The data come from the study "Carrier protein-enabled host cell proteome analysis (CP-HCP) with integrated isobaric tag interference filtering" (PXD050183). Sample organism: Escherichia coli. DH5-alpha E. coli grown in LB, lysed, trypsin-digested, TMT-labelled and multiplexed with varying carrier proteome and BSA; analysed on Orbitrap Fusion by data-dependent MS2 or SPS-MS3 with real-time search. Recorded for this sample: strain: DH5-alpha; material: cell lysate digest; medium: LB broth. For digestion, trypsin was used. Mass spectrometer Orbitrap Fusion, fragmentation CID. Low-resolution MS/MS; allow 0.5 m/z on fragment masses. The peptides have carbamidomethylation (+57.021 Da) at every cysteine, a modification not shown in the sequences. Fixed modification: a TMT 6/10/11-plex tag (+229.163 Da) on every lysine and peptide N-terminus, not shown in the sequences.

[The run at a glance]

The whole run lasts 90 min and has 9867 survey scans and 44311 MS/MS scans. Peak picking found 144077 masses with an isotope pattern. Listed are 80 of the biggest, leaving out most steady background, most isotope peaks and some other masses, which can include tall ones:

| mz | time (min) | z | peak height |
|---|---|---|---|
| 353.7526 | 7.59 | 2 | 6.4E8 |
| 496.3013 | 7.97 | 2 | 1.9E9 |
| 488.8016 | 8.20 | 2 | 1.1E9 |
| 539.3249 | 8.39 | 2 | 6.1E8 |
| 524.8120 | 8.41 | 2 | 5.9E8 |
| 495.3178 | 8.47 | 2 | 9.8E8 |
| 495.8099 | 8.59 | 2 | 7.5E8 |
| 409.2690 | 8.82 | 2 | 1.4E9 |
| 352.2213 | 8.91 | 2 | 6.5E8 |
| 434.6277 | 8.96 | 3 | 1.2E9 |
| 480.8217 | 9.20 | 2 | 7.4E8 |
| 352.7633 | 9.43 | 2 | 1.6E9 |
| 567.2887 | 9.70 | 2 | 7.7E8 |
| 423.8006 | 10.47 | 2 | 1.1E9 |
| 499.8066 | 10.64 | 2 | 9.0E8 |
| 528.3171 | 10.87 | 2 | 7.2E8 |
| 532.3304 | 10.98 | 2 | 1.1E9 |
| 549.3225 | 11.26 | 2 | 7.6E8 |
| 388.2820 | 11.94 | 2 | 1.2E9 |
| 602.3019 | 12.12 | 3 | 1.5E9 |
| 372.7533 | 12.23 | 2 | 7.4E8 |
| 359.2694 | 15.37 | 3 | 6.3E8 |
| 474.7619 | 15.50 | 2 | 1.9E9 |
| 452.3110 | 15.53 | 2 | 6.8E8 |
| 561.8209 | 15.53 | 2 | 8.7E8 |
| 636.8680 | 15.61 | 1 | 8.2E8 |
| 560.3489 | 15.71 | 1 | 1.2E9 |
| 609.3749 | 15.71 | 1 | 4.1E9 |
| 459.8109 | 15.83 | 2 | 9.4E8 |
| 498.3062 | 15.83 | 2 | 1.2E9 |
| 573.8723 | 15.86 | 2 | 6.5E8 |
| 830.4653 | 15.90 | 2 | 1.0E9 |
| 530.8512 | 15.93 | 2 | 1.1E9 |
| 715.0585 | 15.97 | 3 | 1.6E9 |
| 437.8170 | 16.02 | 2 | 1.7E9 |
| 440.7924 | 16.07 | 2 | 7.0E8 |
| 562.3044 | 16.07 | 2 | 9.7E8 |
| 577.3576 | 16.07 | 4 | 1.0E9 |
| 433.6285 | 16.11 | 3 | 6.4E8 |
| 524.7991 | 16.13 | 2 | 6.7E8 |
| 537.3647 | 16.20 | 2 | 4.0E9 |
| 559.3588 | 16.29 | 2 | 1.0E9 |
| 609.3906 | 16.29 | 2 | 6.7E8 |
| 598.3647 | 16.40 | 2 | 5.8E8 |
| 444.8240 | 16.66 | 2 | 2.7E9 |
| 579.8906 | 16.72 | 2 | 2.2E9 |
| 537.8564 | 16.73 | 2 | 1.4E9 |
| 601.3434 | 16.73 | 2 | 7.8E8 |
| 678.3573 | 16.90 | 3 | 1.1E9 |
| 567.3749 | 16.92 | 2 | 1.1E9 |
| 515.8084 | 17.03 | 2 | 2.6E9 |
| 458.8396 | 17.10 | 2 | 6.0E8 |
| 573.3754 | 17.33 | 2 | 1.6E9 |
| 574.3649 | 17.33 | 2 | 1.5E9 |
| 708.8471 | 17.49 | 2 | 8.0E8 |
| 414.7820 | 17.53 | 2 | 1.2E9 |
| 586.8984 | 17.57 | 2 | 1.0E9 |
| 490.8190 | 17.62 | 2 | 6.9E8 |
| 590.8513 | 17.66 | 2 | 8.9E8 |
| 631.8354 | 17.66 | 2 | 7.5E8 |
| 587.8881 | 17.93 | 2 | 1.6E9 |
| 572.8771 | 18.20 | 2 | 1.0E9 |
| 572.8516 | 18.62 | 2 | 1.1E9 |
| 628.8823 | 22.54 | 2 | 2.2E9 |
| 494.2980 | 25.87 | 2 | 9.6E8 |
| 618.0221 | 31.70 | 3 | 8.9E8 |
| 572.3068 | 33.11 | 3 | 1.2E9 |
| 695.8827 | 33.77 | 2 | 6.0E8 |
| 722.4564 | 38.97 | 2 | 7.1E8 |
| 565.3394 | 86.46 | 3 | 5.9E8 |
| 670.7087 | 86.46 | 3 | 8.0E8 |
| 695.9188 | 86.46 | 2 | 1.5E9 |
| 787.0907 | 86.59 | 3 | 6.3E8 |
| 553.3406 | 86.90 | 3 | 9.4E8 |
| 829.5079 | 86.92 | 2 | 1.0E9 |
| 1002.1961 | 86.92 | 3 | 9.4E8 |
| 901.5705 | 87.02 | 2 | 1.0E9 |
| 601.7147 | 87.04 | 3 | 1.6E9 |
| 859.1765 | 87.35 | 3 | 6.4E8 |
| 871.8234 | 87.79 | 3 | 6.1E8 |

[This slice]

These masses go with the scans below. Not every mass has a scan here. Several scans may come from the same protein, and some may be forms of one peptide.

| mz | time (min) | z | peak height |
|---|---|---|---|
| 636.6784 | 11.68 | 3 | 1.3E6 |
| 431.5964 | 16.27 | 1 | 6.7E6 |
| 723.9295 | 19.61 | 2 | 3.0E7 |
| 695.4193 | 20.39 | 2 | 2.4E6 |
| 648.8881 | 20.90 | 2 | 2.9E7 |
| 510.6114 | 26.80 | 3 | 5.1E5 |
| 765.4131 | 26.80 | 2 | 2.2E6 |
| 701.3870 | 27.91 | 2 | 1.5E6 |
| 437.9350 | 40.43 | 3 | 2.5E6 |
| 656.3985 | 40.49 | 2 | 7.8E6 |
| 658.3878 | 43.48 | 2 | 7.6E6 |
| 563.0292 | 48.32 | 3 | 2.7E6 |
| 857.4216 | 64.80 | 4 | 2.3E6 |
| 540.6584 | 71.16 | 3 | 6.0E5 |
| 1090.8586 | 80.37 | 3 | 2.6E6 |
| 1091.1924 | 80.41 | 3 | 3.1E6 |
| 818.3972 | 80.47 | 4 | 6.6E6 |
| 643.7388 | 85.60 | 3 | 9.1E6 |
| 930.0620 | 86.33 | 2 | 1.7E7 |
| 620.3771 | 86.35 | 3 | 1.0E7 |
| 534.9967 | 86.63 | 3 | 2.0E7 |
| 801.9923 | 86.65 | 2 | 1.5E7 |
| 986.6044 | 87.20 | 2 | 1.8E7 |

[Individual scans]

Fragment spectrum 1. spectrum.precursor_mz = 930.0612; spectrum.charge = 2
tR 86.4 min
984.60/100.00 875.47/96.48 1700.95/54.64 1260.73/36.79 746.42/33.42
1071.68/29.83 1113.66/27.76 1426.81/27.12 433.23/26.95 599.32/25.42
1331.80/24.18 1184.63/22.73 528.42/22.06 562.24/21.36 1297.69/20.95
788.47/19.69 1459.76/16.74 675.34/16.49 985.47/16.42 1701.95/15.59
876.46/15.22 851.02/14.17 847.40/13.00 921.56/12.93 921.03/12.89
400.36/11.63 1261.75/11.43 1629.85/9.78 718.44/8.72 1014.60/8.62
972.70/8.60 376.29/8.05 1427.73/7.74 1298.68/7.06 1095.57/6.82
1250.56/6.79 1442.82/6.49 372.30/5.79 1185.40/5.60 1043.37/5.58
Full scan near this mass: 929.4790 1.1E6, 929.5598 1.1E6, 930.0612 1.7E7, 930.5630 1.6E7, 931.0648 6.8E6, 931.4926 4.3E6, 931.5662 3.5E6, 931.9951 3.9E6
Fragment matches:
376.29,y1 +K
433.23,y2 +G
562.24,y3 +E
675.34,y4 +I
788.47,y5 +L
984.60,y7 +PV
1113.66,y8 +E
1260.73,y9 +F
1331.80,y10 +A
1459.76,y11 +Q
400.36,b2 +GI
528.42,b3 +Q
599.32,b4 +A
746.42,b5 +F
875.47,b6 +E
1071.68,b8 +PV
1184.63,b9 +L
1297.69,b10 +I
1426.81,b11 +E
1095.57,y8-H2O
1442.82,y11-NH3
372.30,a2
718.44,a5
921.03,prec-H2O++
876.46,b6 M+1
985.47,y7 M+1
1261.75,y9 M+1
1298.68,b10 M+1
1427.73,b11 M+1
Proposed sequence: GIQAFEPVLIEGK (0.99)
From: DNA-directed RNA polymerase subunit beta' (rpoC, P0A8T8)

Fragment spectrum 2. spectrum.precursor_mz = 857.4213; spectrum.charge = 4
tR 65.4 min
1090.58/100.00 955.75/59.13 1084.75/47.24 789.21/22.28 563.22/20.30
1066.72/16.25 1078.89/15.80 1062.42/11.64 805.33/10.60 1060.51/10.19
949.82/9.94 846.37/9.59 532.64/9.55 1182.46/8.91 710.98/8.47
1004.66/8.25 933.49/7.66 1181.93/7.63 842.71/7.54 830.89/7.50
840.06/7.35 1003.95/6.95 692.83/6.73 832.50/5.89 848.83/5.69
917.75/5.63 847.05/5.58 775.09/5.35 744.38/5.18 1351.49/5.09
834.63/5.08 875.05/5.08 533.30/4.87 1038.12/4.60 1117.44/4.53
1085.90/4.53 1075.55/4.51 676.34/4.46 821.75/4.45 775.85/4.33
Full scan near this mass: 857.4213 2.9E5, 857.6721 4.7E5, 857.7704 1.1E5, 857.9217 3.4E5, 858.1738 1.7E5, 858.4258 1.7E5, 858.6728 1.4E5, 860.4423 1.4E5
Fragment matches:
532.64,y7++
710.98,y10++ +LNE
840.06,y12++ +EE
789.21,y17+++
955.75,y21+++
563.22,b3 +SMD
676.34,b4 +L
805.33,b5 +E
933.49,b6 +Q
1062.42,b7 +E
1351.49,b9 +CE
1003.95,b14++
1060.51,b15++ +L
1117.44,b16++ +N
1182.46,b17++ +E
1084.75,b23+++
744.38,y4-H2O
832.50,y5-NH3
830.89,y12-H2O++
Proposed sequence: SMDLEQECEQLREELNETNSETKR (0.99)
From: DNA-directed RNA polymerase subunit beta' (rpoC, P0A8T8)

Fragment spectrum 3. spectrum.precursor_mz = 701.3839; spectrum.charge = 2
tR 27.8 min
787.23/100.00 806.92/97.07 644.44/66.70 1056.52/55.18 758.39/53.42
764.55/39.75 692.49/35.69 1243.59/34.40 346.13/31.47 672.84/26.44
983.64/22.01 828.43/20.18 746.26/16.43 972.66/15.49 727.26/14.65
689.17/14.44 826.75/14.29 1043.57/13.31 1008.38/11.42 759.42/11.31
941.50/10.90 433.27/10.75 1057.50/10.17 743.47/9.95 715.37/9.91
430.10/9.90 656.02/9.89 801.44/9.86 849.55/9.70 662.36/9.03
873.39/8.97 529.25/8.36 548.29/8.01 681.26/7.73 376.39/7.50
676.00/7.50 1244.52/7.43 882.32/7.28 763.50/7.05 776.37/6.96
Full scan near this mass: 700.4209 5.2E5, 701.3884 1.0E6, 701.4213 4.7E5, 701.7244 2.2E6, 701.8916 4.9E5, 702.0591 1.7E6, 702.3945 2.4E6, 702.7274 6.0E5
Fragment matches:
346.13,y3 +NGR
758.39,y7
873.39,y8 +D
972.66,y9 +V
1043.57,y10 +A
430.10,b2 +EA
529.25,b3 +V
644.44,b4 +D
715.37,b5 +A
828.43,b6 +L
941.50,b7 +L
1056.52,b8 +D
692.49,prec-H2O++
759.42,y7 M+1
1057.50,b8 M+1
Proposed sequence: EAVDALLDNGR (0.99)
From: DNA-directed RNA polymerase subunit beta' (rpoC, P0A8T8)

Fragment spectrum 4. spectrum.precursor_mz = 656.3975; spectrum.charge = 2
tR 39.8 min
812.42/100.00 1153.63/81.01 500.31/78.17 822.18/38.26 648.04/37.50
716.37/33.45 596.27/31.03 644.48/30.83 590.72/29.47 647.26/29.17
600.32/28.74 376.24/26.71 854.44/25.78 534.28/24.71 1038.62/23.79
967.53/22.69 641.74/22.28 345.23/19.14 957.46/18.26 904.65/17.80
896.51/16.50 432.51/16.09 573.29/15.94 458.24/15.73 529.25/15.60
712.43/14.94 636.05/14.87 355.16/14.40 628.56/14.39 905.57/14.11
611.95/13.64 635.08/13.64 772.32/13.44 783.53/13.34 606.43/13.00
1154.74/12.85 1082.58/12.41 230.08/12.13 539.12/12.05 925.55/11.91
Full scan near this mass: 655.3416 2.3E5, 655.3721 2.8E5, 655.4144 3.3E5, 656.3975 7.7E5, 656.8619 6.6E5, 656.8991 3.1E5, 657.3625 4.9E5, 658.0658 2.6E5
Fragment matches:
500.31,y4
712.43,y6 +PD
783.53,y7 +A
854.44,y8 +A
967.53,y9 +L
345.23,b1 +D
458.24,b2 +L
529.25,b3 +A
600.32,b4 +A
812.42,b6 +PD
925.55,b7 +I
1038.62,b8 +I
647.26,prec-H2O++
Proposed sequence: DLAAPDIIVR (0.99)
From: DNA-directed RNA polymerase subunit beta' (rpoC, P0A8T8)

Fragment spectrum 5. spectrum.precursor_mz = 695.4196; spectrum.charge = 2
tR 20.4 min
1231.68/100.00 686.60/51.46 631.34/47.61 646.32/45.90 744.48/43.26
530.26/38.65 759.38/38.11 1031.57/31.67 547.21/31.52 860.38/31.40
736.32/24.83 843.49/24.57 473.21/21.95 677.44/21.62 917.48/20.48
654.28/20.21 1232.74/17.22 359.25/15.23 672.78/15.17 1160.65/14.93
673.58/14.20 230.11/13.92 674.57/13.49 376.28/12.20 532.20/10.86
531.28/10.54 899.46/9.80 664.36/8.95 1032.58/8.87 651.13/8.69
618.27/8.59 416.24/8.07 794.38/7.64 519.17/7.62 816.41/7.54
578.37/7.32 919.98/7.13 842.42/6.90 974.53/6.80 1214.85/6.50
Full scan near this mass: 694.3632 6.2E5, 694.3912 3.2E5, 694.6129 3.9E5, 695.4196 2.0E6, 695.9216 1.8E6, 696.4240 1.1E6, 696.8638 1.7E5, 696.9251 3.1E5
Fragment matches:
376.28,y1 +K
473.21,y2 +P
530.26,y3 +G
631.34,y4 +T
744.48,y5 +L
843.49,y6 +V
974.53,y7 +M
1031.57,y8 +G
359.25,b1 +E
416.24,b2 +G
547.21,b3 +M
646.32,b4 +V
759.38,b5 +L
860.38,b6 +T
917.48,b7 +G
842.42,b6-H2O
899.46,b7-H2O
519.17,a3
618.27,a4
686.60,prec-H2O++
531.28,y3 M+1
1032.58,y8 M+1
Proposed sequence: EGMVLTGPK (0.99)
From: DNA-directed RNA polymerase subunit beta' (rpoC, P0A8T8)

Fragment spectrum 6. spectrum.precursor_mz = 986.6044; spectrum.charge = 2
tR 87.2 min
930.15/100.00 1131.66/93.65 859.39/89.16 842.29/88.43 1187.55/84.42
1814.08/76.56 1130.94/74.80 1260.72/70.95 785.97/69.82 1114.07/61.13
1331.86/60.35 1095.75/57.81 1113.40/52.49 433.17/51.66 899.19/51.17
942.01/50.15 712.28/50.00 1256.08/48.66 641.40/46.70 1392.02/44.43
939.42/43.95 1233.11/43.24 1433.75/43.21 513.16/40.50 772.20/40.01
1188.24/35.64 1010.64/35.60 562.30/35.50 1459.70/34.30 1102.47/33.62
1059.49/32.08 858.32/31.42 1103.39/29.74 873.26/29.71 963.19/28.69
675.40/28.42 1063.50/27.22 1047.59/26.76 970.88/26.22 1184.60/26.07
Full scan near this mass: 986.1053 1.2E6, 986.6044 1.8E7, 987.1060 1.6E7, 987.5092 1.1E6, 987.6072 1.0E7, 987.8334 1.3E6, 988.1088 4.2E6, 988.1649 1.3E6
Against scan 1, this peptide measures about 113.09 Da heavier. Shared peaks include that scan's y2, y3, y4, y8, y9, y10 and y11. Shifted by that mass: that scan's b2 to 513.16 (b3 here), b3 to 641.40 (b4 here), b4 to 712.28 (b5 here), b5 to 859.39 (b6 here), b8 to 1184.60 (b9 here).
Fragment matches:
433.17,y2 +GK
562.30,y3 +E
675.40,y4 +I
1113.40,y8
1260.72,y9 +F
1331.86,y10 +A
1459.70,y11 +Q
513.16,b3 +LGI
641.40,b4 +Q
712.28,b5 +A
859.39,b6 +F
1184.60,b9 +EPV
842.29,b6-NH3
Proposed sequence: LGIQAFEPVLIEGK (0.99)
From: DNA-directed RNA polymerase subunit beta' (rpoC, P0A8T8)

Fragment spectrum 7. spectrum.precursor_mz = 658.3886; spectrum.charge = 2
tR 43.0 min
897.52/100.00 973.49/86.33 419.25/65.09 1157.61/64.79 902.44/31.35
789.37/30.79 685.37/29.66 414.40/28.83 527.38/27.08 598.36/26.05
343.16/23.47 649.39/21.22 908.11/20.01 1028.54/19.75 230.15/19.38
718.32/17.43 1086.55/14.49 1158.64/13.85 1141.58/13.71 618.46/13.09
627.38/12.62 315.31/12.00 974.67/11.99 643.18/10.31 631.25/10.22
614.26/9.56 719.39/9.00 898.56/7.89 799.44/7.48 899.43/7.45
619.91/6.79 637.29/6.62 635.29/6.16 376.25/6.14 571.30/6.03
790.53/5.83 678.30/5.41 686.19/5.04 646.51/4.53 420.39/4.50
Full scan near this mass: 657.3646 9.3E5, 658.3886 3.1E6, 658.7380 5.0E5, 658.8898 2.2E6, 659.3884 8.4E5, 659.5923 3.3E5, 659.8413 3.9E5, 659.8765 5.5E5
Fragment matches:
419.25,y3 +MIR
631.25,y5 +PD
718.32,y6 +S
789.37,y7 +A
902.44,y8 +L
973.49,y9 +A
343.16,b1 +I
414.40,b2 +A
527.38,b3 +L
598.36,b4 +A
685.37,b5 +S
897.52,b7 +PD
1028.54,b8 +M
1141.58,b9 +I
614.26,y5-NH3
315.31,a1
649.39,prec-H2O++
420.39,y3 M+1
686.19,b5 M+1
719.39,y6 M+1
790.53,y7 M+1
898.56,b7 M+1
974.67,y9 M+1
Proposed sequence: IALASPDMIR (0.99)
From: DNA-directed RNA polymerase subunit beta' (rpoC, P0A8T8)

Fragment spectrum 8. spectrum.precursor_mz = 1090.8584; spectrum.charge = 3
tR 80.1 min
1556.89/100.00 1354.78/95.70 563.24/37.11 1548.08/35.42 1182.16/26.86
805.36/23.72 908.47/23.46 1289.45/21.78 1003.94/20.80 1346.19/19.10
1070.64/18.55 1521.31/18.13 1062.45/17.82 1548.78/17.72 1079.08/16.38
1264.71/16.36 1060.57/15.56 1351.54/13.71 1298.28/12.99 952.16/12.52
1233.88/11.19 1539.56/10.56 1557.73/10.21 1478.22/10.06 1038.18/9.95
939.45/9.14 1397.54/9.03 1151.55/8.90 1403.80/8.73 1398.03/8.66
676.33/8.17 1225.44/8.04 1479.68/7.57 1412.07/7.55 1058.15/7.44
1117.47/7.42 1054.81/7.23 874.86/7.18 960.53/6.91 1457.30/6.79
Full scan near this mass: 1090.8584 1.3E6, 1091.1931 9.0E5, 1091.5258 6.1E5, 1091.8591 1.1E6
Relative to scan 2, this peptide measures about 156.10 Da lighter. Recurring here: scan 2's b4, b5, b7, b9, b14++, b15++, b16++ and b17++.
Fragment matches:
908.47,y6
1151.55,y8 +NE
1264.71,y9 +L
960.53,y14++
1233.88,y18++
1298.28,y19++ +E
1354.78,y20++ +L
1412.07,y21++ +D
563.24,b3 +SMD
676.33,b4 +L
805.36,b5 +E
1062.45,b7 +QE
1351.54,b9 +CE
1479.68,b10 +Q
874.86,b12++ +LR
939.45,b13++ +E
1003.94,b14++ +E
1060.57,b15++ +L
1117.47,b16++ +N
1182.16,b17++ +E
1397.54,b21++
Proposed sequence: SMDLEQECEQLREELNETNSETK (0.99)
From: DNA-directed RNA polymerase subunit beta' (rpoC, P0A8T8)

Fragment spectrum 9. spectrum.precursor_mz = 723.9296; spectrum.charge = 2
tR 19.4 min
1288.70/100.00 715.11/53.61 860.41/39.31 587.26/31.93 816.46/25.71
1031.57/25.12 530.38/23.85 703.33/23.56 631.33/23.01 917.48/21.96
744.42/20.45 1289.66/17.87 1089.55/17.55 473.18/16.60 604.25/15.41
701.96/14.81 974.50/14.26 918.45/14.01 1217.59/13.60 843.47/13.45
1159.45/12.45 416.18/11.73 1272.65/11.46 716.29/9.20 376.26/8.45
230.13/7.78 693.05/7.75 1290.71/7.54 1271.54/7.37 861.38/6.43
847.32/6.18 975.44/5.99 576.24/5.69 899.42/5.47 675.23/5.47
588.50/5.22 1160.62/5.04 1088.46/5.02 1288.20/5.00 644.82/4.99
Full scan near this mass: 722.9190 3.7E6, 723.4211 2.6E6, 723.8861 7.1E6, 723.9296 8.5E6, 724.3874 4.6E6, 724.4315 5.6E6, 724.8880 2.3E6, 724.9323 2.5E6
Against scan 5, the neutral mass is about 57.02 Da heavier. The peaks in common include scan 5's y1, y3, y4, y5, y6 and y8. Shifted by that mass: that scan's b1 to 416.18 (b2 here), b2 to 473.18 (b3 here), b3 to 604.25 (b4 here), b4 to 703.33 (b5 here), b5 to 816.46 (b6 here).
Fragment matches:
376.26,y1 +K
530.38,y3 +GP
631.33,y4 +T
744.42,y5 +L
843.47,y6 +V
1031.57,y8 +GM
416.18,b2 +GE
473.18,b3 +G
604.25,b4 +M
703.33,b5 +V
816.46,b6 +L
917.48,b7 +T
587.26,b4-NH3
899.42,b7-H2O
576.24,a4
675.23,a5
974.50,y7 or b8
715.11,prec-H2O++
918.45,b7 M+1
Proposed sequence: GEGMVLTGPK (0.99)
From: DNA-directed RNA polymerase subunit beta' (rpoC, P0A8T8)

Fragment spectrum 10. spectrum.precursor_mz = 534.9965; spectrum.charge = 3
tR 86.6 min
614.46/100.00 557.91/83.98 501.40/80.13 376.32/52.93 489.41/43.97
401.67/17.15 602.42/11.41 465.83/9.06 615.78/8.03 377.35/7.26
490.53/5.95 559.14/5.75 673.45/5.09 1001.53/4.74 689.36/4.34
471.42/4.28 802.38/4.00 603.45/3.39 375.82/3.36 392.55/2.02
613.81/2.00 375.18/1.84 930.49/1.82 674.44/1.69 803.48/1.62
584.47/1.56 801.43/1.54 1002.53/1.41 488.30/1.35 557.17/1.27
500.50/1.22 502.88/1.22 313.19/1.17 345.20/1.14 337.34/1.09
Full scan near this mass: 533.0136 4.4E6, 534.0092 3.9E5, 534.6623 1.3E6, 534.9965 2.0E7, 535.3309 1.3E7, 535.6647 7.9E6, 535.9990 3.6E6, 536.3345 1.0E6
Fragment matches:
376.32,y1 +K
489.41,y2 +L
602.42,y3 +L
673.45,y4 +A
689.36,b5
802.38,b6 +I
930.49,b7 +Q
465.83,b7++
1001.53,b8 +A
501.40,b8++
614.46,b10++ +LL
471.42,y2-H2O
401.67,b6++ or y5++
557.91,y8++ or b9++
377.35,y1 M+1
490.53,y2 M+1
603.45,y3 M+1
674.44,y4 M+1
803.48,b6 M+1
1002.53,b8 M+1
Proposed sequence: MGAEAIQALLK (0.99)
From: DNA-directed RNA polymerase subunit beta' (rpoC, P0A8T8)

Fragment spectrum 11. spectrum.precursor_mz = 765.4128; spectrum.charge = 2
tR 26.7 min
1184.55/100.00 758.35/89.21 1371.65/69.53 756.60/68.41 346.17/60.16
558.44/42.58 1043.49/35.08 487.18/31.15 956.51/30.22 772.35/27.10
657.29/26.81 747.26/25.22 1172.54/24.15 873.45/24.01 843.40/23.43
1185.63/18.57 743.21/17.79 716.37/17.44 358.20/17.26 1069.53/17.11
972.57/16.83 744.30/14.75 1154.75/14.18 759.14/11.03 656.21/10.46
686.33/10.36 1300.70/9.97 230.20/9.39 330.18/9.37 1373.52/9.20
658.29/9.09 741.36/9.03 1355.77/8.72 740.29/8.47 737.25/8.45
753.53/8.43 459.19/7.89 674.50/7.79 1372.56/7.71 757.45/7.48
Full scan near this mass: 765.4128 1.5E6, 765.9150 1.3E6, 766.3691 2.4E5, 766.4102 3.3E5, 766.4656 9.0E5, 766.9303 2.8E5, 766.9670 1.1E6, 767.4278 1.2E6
Against scan 3, this peptide measures about 128.06 Da heavier. Shared peaks include scan 3's y3, y7, y8, y9 and y10. Shifted by that mass: that scan's b2 to 558.44 (b3 here), b3 to 657.29 (b4 here), b4 to 772.35 (b5 here), b5 to 843.40 (b6 here), b6 to 956.51 (b7 here).
Fragment matches:
346.17,y3 +NGR
758.35,y7
873.45,y8 +D
972.57,y9 +V
1043.49,y10 +A
1172.54,y11 +E
358.20,b1 +Q
487.18,b2 +E
558.44,b3 +A
657.29,b4 +V
772.35,b5 +D
843.40,b6 +A
956.51,b7 +L
1069.53,b8 +L
1184.55,b9 +D
1355.77,b11 +NG
740.29,y7-H2O
741.36,y7-NH3
330.18,a1
459.19,a2
756.60,prec-H2O++
658.29,b4 M+1
1185.63,b9 M+1
Proposed sequence: QEAVDALLDNGR (0.99)
From: DNA-directed RNA polymerase subunit beta' (rpoC, P0A8T8)

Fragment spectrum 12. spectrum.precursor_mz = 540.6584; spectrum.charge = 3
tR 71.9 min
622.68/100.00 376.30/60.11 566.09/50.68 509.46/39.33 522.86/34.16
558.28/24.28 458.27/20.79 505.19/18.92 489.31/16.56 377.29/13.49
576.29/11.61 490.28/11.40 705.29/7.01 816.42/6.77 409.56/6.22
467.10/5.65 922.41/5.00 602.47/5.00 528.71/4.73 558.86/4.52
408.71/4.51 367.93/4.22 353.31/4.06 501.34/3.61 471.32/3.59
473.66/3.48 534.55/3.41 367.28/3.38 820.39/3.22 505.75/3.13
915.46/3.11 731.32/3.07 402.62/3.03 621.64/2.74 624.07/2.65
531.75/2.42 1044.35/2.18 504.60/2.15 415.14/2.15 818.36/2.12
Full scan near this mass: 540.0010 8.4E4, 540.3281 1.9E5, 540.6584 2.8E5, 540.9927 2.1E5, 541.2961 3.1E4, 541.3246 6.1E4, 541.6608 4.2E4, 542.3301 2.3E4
Fragment matches:
376.30,y1 +K
489.31,y2 +L
602.47,y3 +L
458.27,y6++ +IQA
558.28,y8++ +EA
505.19,b3 +M[Oxidation]GA
705.29,b5 +EA
353.31,b5++
818.36,b6 +I
509.46,b8++ +QA
566.09,b9++ +L
622.68,b10++ +L
471.32,y2-H2O
Proposed sequence: M[Oxidation]GAEAIQALLK with an M+1 precursor (0.85)
From: DNA-directed RNA polymerase subunit beta' (rpoC, P0A8T8)

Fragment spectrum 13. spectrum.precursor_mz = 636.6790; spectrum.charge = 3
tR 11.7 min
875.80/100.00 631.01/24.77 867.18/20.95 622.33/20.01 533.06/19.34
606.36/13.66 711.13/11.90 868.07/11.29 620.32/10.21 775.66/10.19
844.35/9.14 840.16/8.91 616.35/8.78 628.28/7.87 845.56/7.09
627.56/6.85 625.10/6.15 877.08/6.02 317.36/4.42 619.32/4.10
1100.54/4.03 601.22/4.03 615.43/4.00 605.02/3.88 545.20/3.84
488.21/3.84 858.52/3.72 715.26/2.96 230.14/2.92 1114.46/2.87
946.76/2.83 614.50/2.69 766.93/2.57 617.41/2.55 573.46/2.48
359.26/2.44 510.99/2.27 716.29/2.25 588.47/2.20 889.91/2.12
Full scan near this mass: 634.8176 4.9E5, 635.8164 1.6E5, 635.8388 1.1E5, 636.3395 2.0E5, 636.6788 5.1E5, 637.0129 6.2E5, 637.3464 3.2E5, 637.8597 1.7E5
Fragment matches:
317.36,y3++ +TKR
533.06,y7++
711.13,y10++ +LNE
775.66,y11++ +E
359.26,b1 +E
488.21,b2 +E
601.22,b3 +L
715.26,b4 +N
844.35,b5 +E
867.18,b11++
615.43,y3-H2O
616.35,y3-NH3
588.47,y8-H2O++
858.52,b11-H2O++
573.46,a3
631.01,prec-H2O+++
617.41,y3-NH3 M+1
Proposed sequence: EELNETNSETKR (0.99)
From: DNA-directed RNA polymerase subunit beta' (rpoC, P0A8T8)

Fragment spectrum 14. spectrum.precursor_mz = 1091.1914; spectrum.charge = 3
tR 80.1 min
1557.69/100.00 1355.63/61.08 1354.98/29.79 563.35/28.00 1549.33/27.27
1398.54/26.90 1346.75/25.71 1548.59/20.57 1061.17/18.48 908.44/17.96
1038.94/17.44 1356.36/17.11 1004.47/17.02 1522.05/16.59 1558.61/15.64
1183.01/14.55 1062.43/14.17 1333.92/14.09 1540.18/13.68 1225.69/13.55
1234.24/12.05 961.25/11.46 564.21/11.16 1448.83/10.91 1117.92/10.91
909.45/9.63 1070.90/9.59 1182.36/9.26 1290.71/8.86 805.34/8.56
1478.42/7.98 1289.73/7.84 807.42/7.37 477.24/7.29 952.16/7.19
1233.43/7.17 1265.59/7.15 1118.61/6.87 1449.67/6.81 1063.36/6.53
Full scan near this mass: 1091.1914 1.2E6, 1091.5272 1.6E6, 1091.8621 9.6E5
Relative to scan 8, the neutral mass is about 1.00 Da heavier. Recurring here: scan 8's b3, b5, b7, b16++, y6 and y18++.
Fragment matches:
477.24,y2 +TK
807.42,y5 +NSE
908.44,y6 +T
961.25,y14++
1234.24,y18++
1355.63,y20++ +LE
1478.42,y22++ +MD
563.35,b3 +SMD
805.34,b5 +LE
1062.43,b7 +QE
1004.47,b14++
1061.17,b15++ +L
1117.92,b16++ +N
1183.01,b17++ +E
1233.43,b18++ +T
1333.92,b20++ +NS
1398.54,b21++ +E
1448.83,b22++ +T
952.16,y14-H2O++
1289.73,y19-H2O++
564.21,b3 M+1
909.45,y6 M+1
1063.36,b7 M+1
Proposed sequence: SMDLEQECEQ[Deamidated]LREELNETNSETK (0.55); else SMDLEQECEQLREELN[Deamidated]ETNSETK (0.25); else SMDLEQ[Deamidated]ECEQLREELNETNSETK (0.15)
Same sequence; the site is what is uncertain.
From: DNA-directed RNA polymerase subunit beta' (rpoC, P0A8T8)

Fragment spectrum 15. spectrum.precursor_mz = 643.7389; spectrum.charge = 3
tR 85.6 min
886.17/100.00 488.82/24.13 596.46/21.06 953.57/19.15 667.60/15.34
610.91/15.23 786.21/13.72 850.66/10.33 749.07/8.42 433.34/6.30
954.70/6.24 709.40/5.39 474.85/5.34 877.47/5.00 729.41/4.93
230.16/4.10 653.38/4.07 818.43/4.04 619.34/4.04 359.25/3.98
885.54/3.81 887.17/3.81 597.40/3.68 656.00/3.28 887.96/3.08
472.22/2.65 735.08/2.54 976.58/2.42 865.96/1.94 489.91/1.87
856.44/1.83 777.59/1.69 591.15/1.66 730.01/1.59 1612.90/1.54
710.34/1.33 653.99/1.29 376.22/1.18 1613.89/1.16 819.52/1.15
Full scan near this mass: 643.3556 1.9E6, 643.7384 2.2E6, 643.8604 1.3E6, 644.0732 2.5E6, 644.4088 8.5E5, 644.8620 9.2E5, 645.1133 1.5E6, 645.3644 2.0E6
Fragment matches:
433.34,y2 +GK
596.46,y3 +Y
709.40,y4 +I
856.44,y5 +F
953.57,y6 +P
656.00,y7++ +K
729.41,y8++ +F
786.21,y9++ +L
359.25,b1 +E
472.22,b2 +L
619.34,b3 +F
976.58,b4 +K
488.82,b4++
610.91,b6++ +PF
667.60,b7++ +I
749.07,b8++ +Y
597.40,y3 M+1
710.34,y4 M+1
954.70,y6 M+1
Proposed sequence: ELFKPFIYGK (0.99)
From: DNA-directed RNA polymerase subunit beta' (rpoC, P0A8T8)

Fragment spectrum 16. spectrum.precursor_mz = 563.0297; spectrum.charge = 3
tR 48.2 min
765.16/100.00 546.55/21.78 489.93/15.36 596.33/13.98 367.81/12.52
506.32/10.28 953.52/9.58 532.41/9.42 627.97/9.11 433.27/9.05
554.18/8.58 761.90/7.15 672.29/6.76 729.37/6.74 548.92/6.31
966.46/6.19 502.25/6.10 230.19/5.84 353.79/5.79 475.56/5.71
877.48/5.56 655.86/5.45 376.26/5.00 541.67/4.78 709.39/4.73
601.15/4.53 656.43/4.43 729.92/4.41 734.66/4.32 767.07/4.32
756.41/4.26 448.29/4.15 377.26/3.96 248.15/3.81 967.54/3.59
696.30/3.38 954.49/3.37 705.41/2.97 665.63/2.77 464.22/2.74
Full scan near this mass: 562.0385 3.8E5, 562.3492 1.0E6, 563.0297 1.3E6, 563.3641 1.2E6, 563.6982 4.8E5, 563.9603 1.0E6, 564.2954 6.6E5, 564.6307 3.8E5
Compared with scan 15, this peptide measures about 242.13 Da lighter. The peaks in common include scan 15's y2, y3, y4, y6 and y7++. Moved by the same mass, divided by the ion's charge: scan 15's b4++ to 367.81 (b2++ here), b6++ to 489.93 (b4++ here), b7++ to 546.55 (b5++ here), b8++ to 627.97 (b6++ here).
Fragment matches:
376.26,y1 +K
433.27,y2 +G
596.33,y3 +Y
709.39,y4 +I
953.52,y6 +PF
655.86,y7++ +K
367.81,b2++ +FK
489.93,b4++ +PF
546.55,b5++ +I
627.97,b6++ +Y
954.49,y6 M+1
Proposed sequence: FKPFIYGK (0.99)
From: DNA-directed RNA polymerase subunit beta' (rpoC, P0A8T8)

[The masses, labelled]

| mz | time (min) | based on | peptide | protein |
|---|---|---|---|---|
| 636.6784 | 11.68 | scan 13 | EELNETNSETKR | rpoC |
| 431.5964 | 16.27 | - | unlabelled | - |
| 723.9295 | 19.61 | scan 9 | GEGMVLTGPK | rpoC |
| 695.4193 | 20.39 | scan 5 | EGMVLTGPK | rpoC |
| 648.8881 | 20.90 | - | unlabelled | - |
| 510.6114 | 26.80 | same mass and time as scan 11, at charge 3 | QEAVDALLDNGR | rpoC |
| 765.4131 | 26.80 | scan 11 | QEAVDALLDNGR | rpoC |
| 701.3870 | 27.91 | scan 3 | EAVDALLDNGR | rpoC |
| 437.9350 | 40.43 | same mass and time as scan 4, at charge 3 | DLAAPDIIVR | rpoC |
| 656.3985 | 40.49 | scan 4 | DLAAPDIIVR | rpoC |
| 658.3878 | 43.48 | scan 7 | IALASPDMIR | rpoC |
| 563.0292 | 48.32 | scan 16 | FKPFIYGK | rpoC |
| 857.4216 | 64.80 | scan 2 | SMDLEQECEQLREELNETNSETKR | rpoC |
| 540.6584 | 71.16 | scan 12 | M[Oxidation]GAEAIQALLK with an M+1 precursor | rpoC |
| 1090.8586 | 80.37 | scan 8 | SMDLEQECEQLREELNETNSETK | rpoC |
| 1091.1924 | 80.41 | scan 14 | SMDLEQECEQ[Deamidated]LREELNETNSETK (site uncertain) | rpoC |
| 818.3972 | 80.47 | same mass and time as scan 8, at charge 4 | SMDLEQECEQLREELNETNSETK | rpoC |
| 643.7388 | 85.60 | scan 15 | ELFKPFIYGK | rpoC |
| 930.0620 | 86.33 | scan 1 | GIQAFEPVLIEGK | rpoC |
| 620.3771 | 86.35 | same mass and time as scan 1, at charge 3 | GIQAFEPVLIEGK | rpoC |
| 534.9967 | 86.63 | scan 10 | MGAEAIQALLK | rpoC |
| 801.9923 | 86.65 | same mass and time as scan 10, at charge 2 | MGAEAIQALLK | rpoC |
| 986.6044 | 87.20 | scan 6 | LGIQAFEPVLIEGK | rpoC |

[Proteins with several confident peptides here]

- Scans 1, 2, 3, 4, 5, 6, 7, 8, 9, 10, 11, 12, 13, 14, 15 and 16: 14 peptides of DNA-directed RNA polymerase subunit beta' (rpoC, P0A8T8). These scans cover residues 22-31, 180-214, 284-293, 300-311, 375-384, 432-445 and 522-531 of its 1407 residues.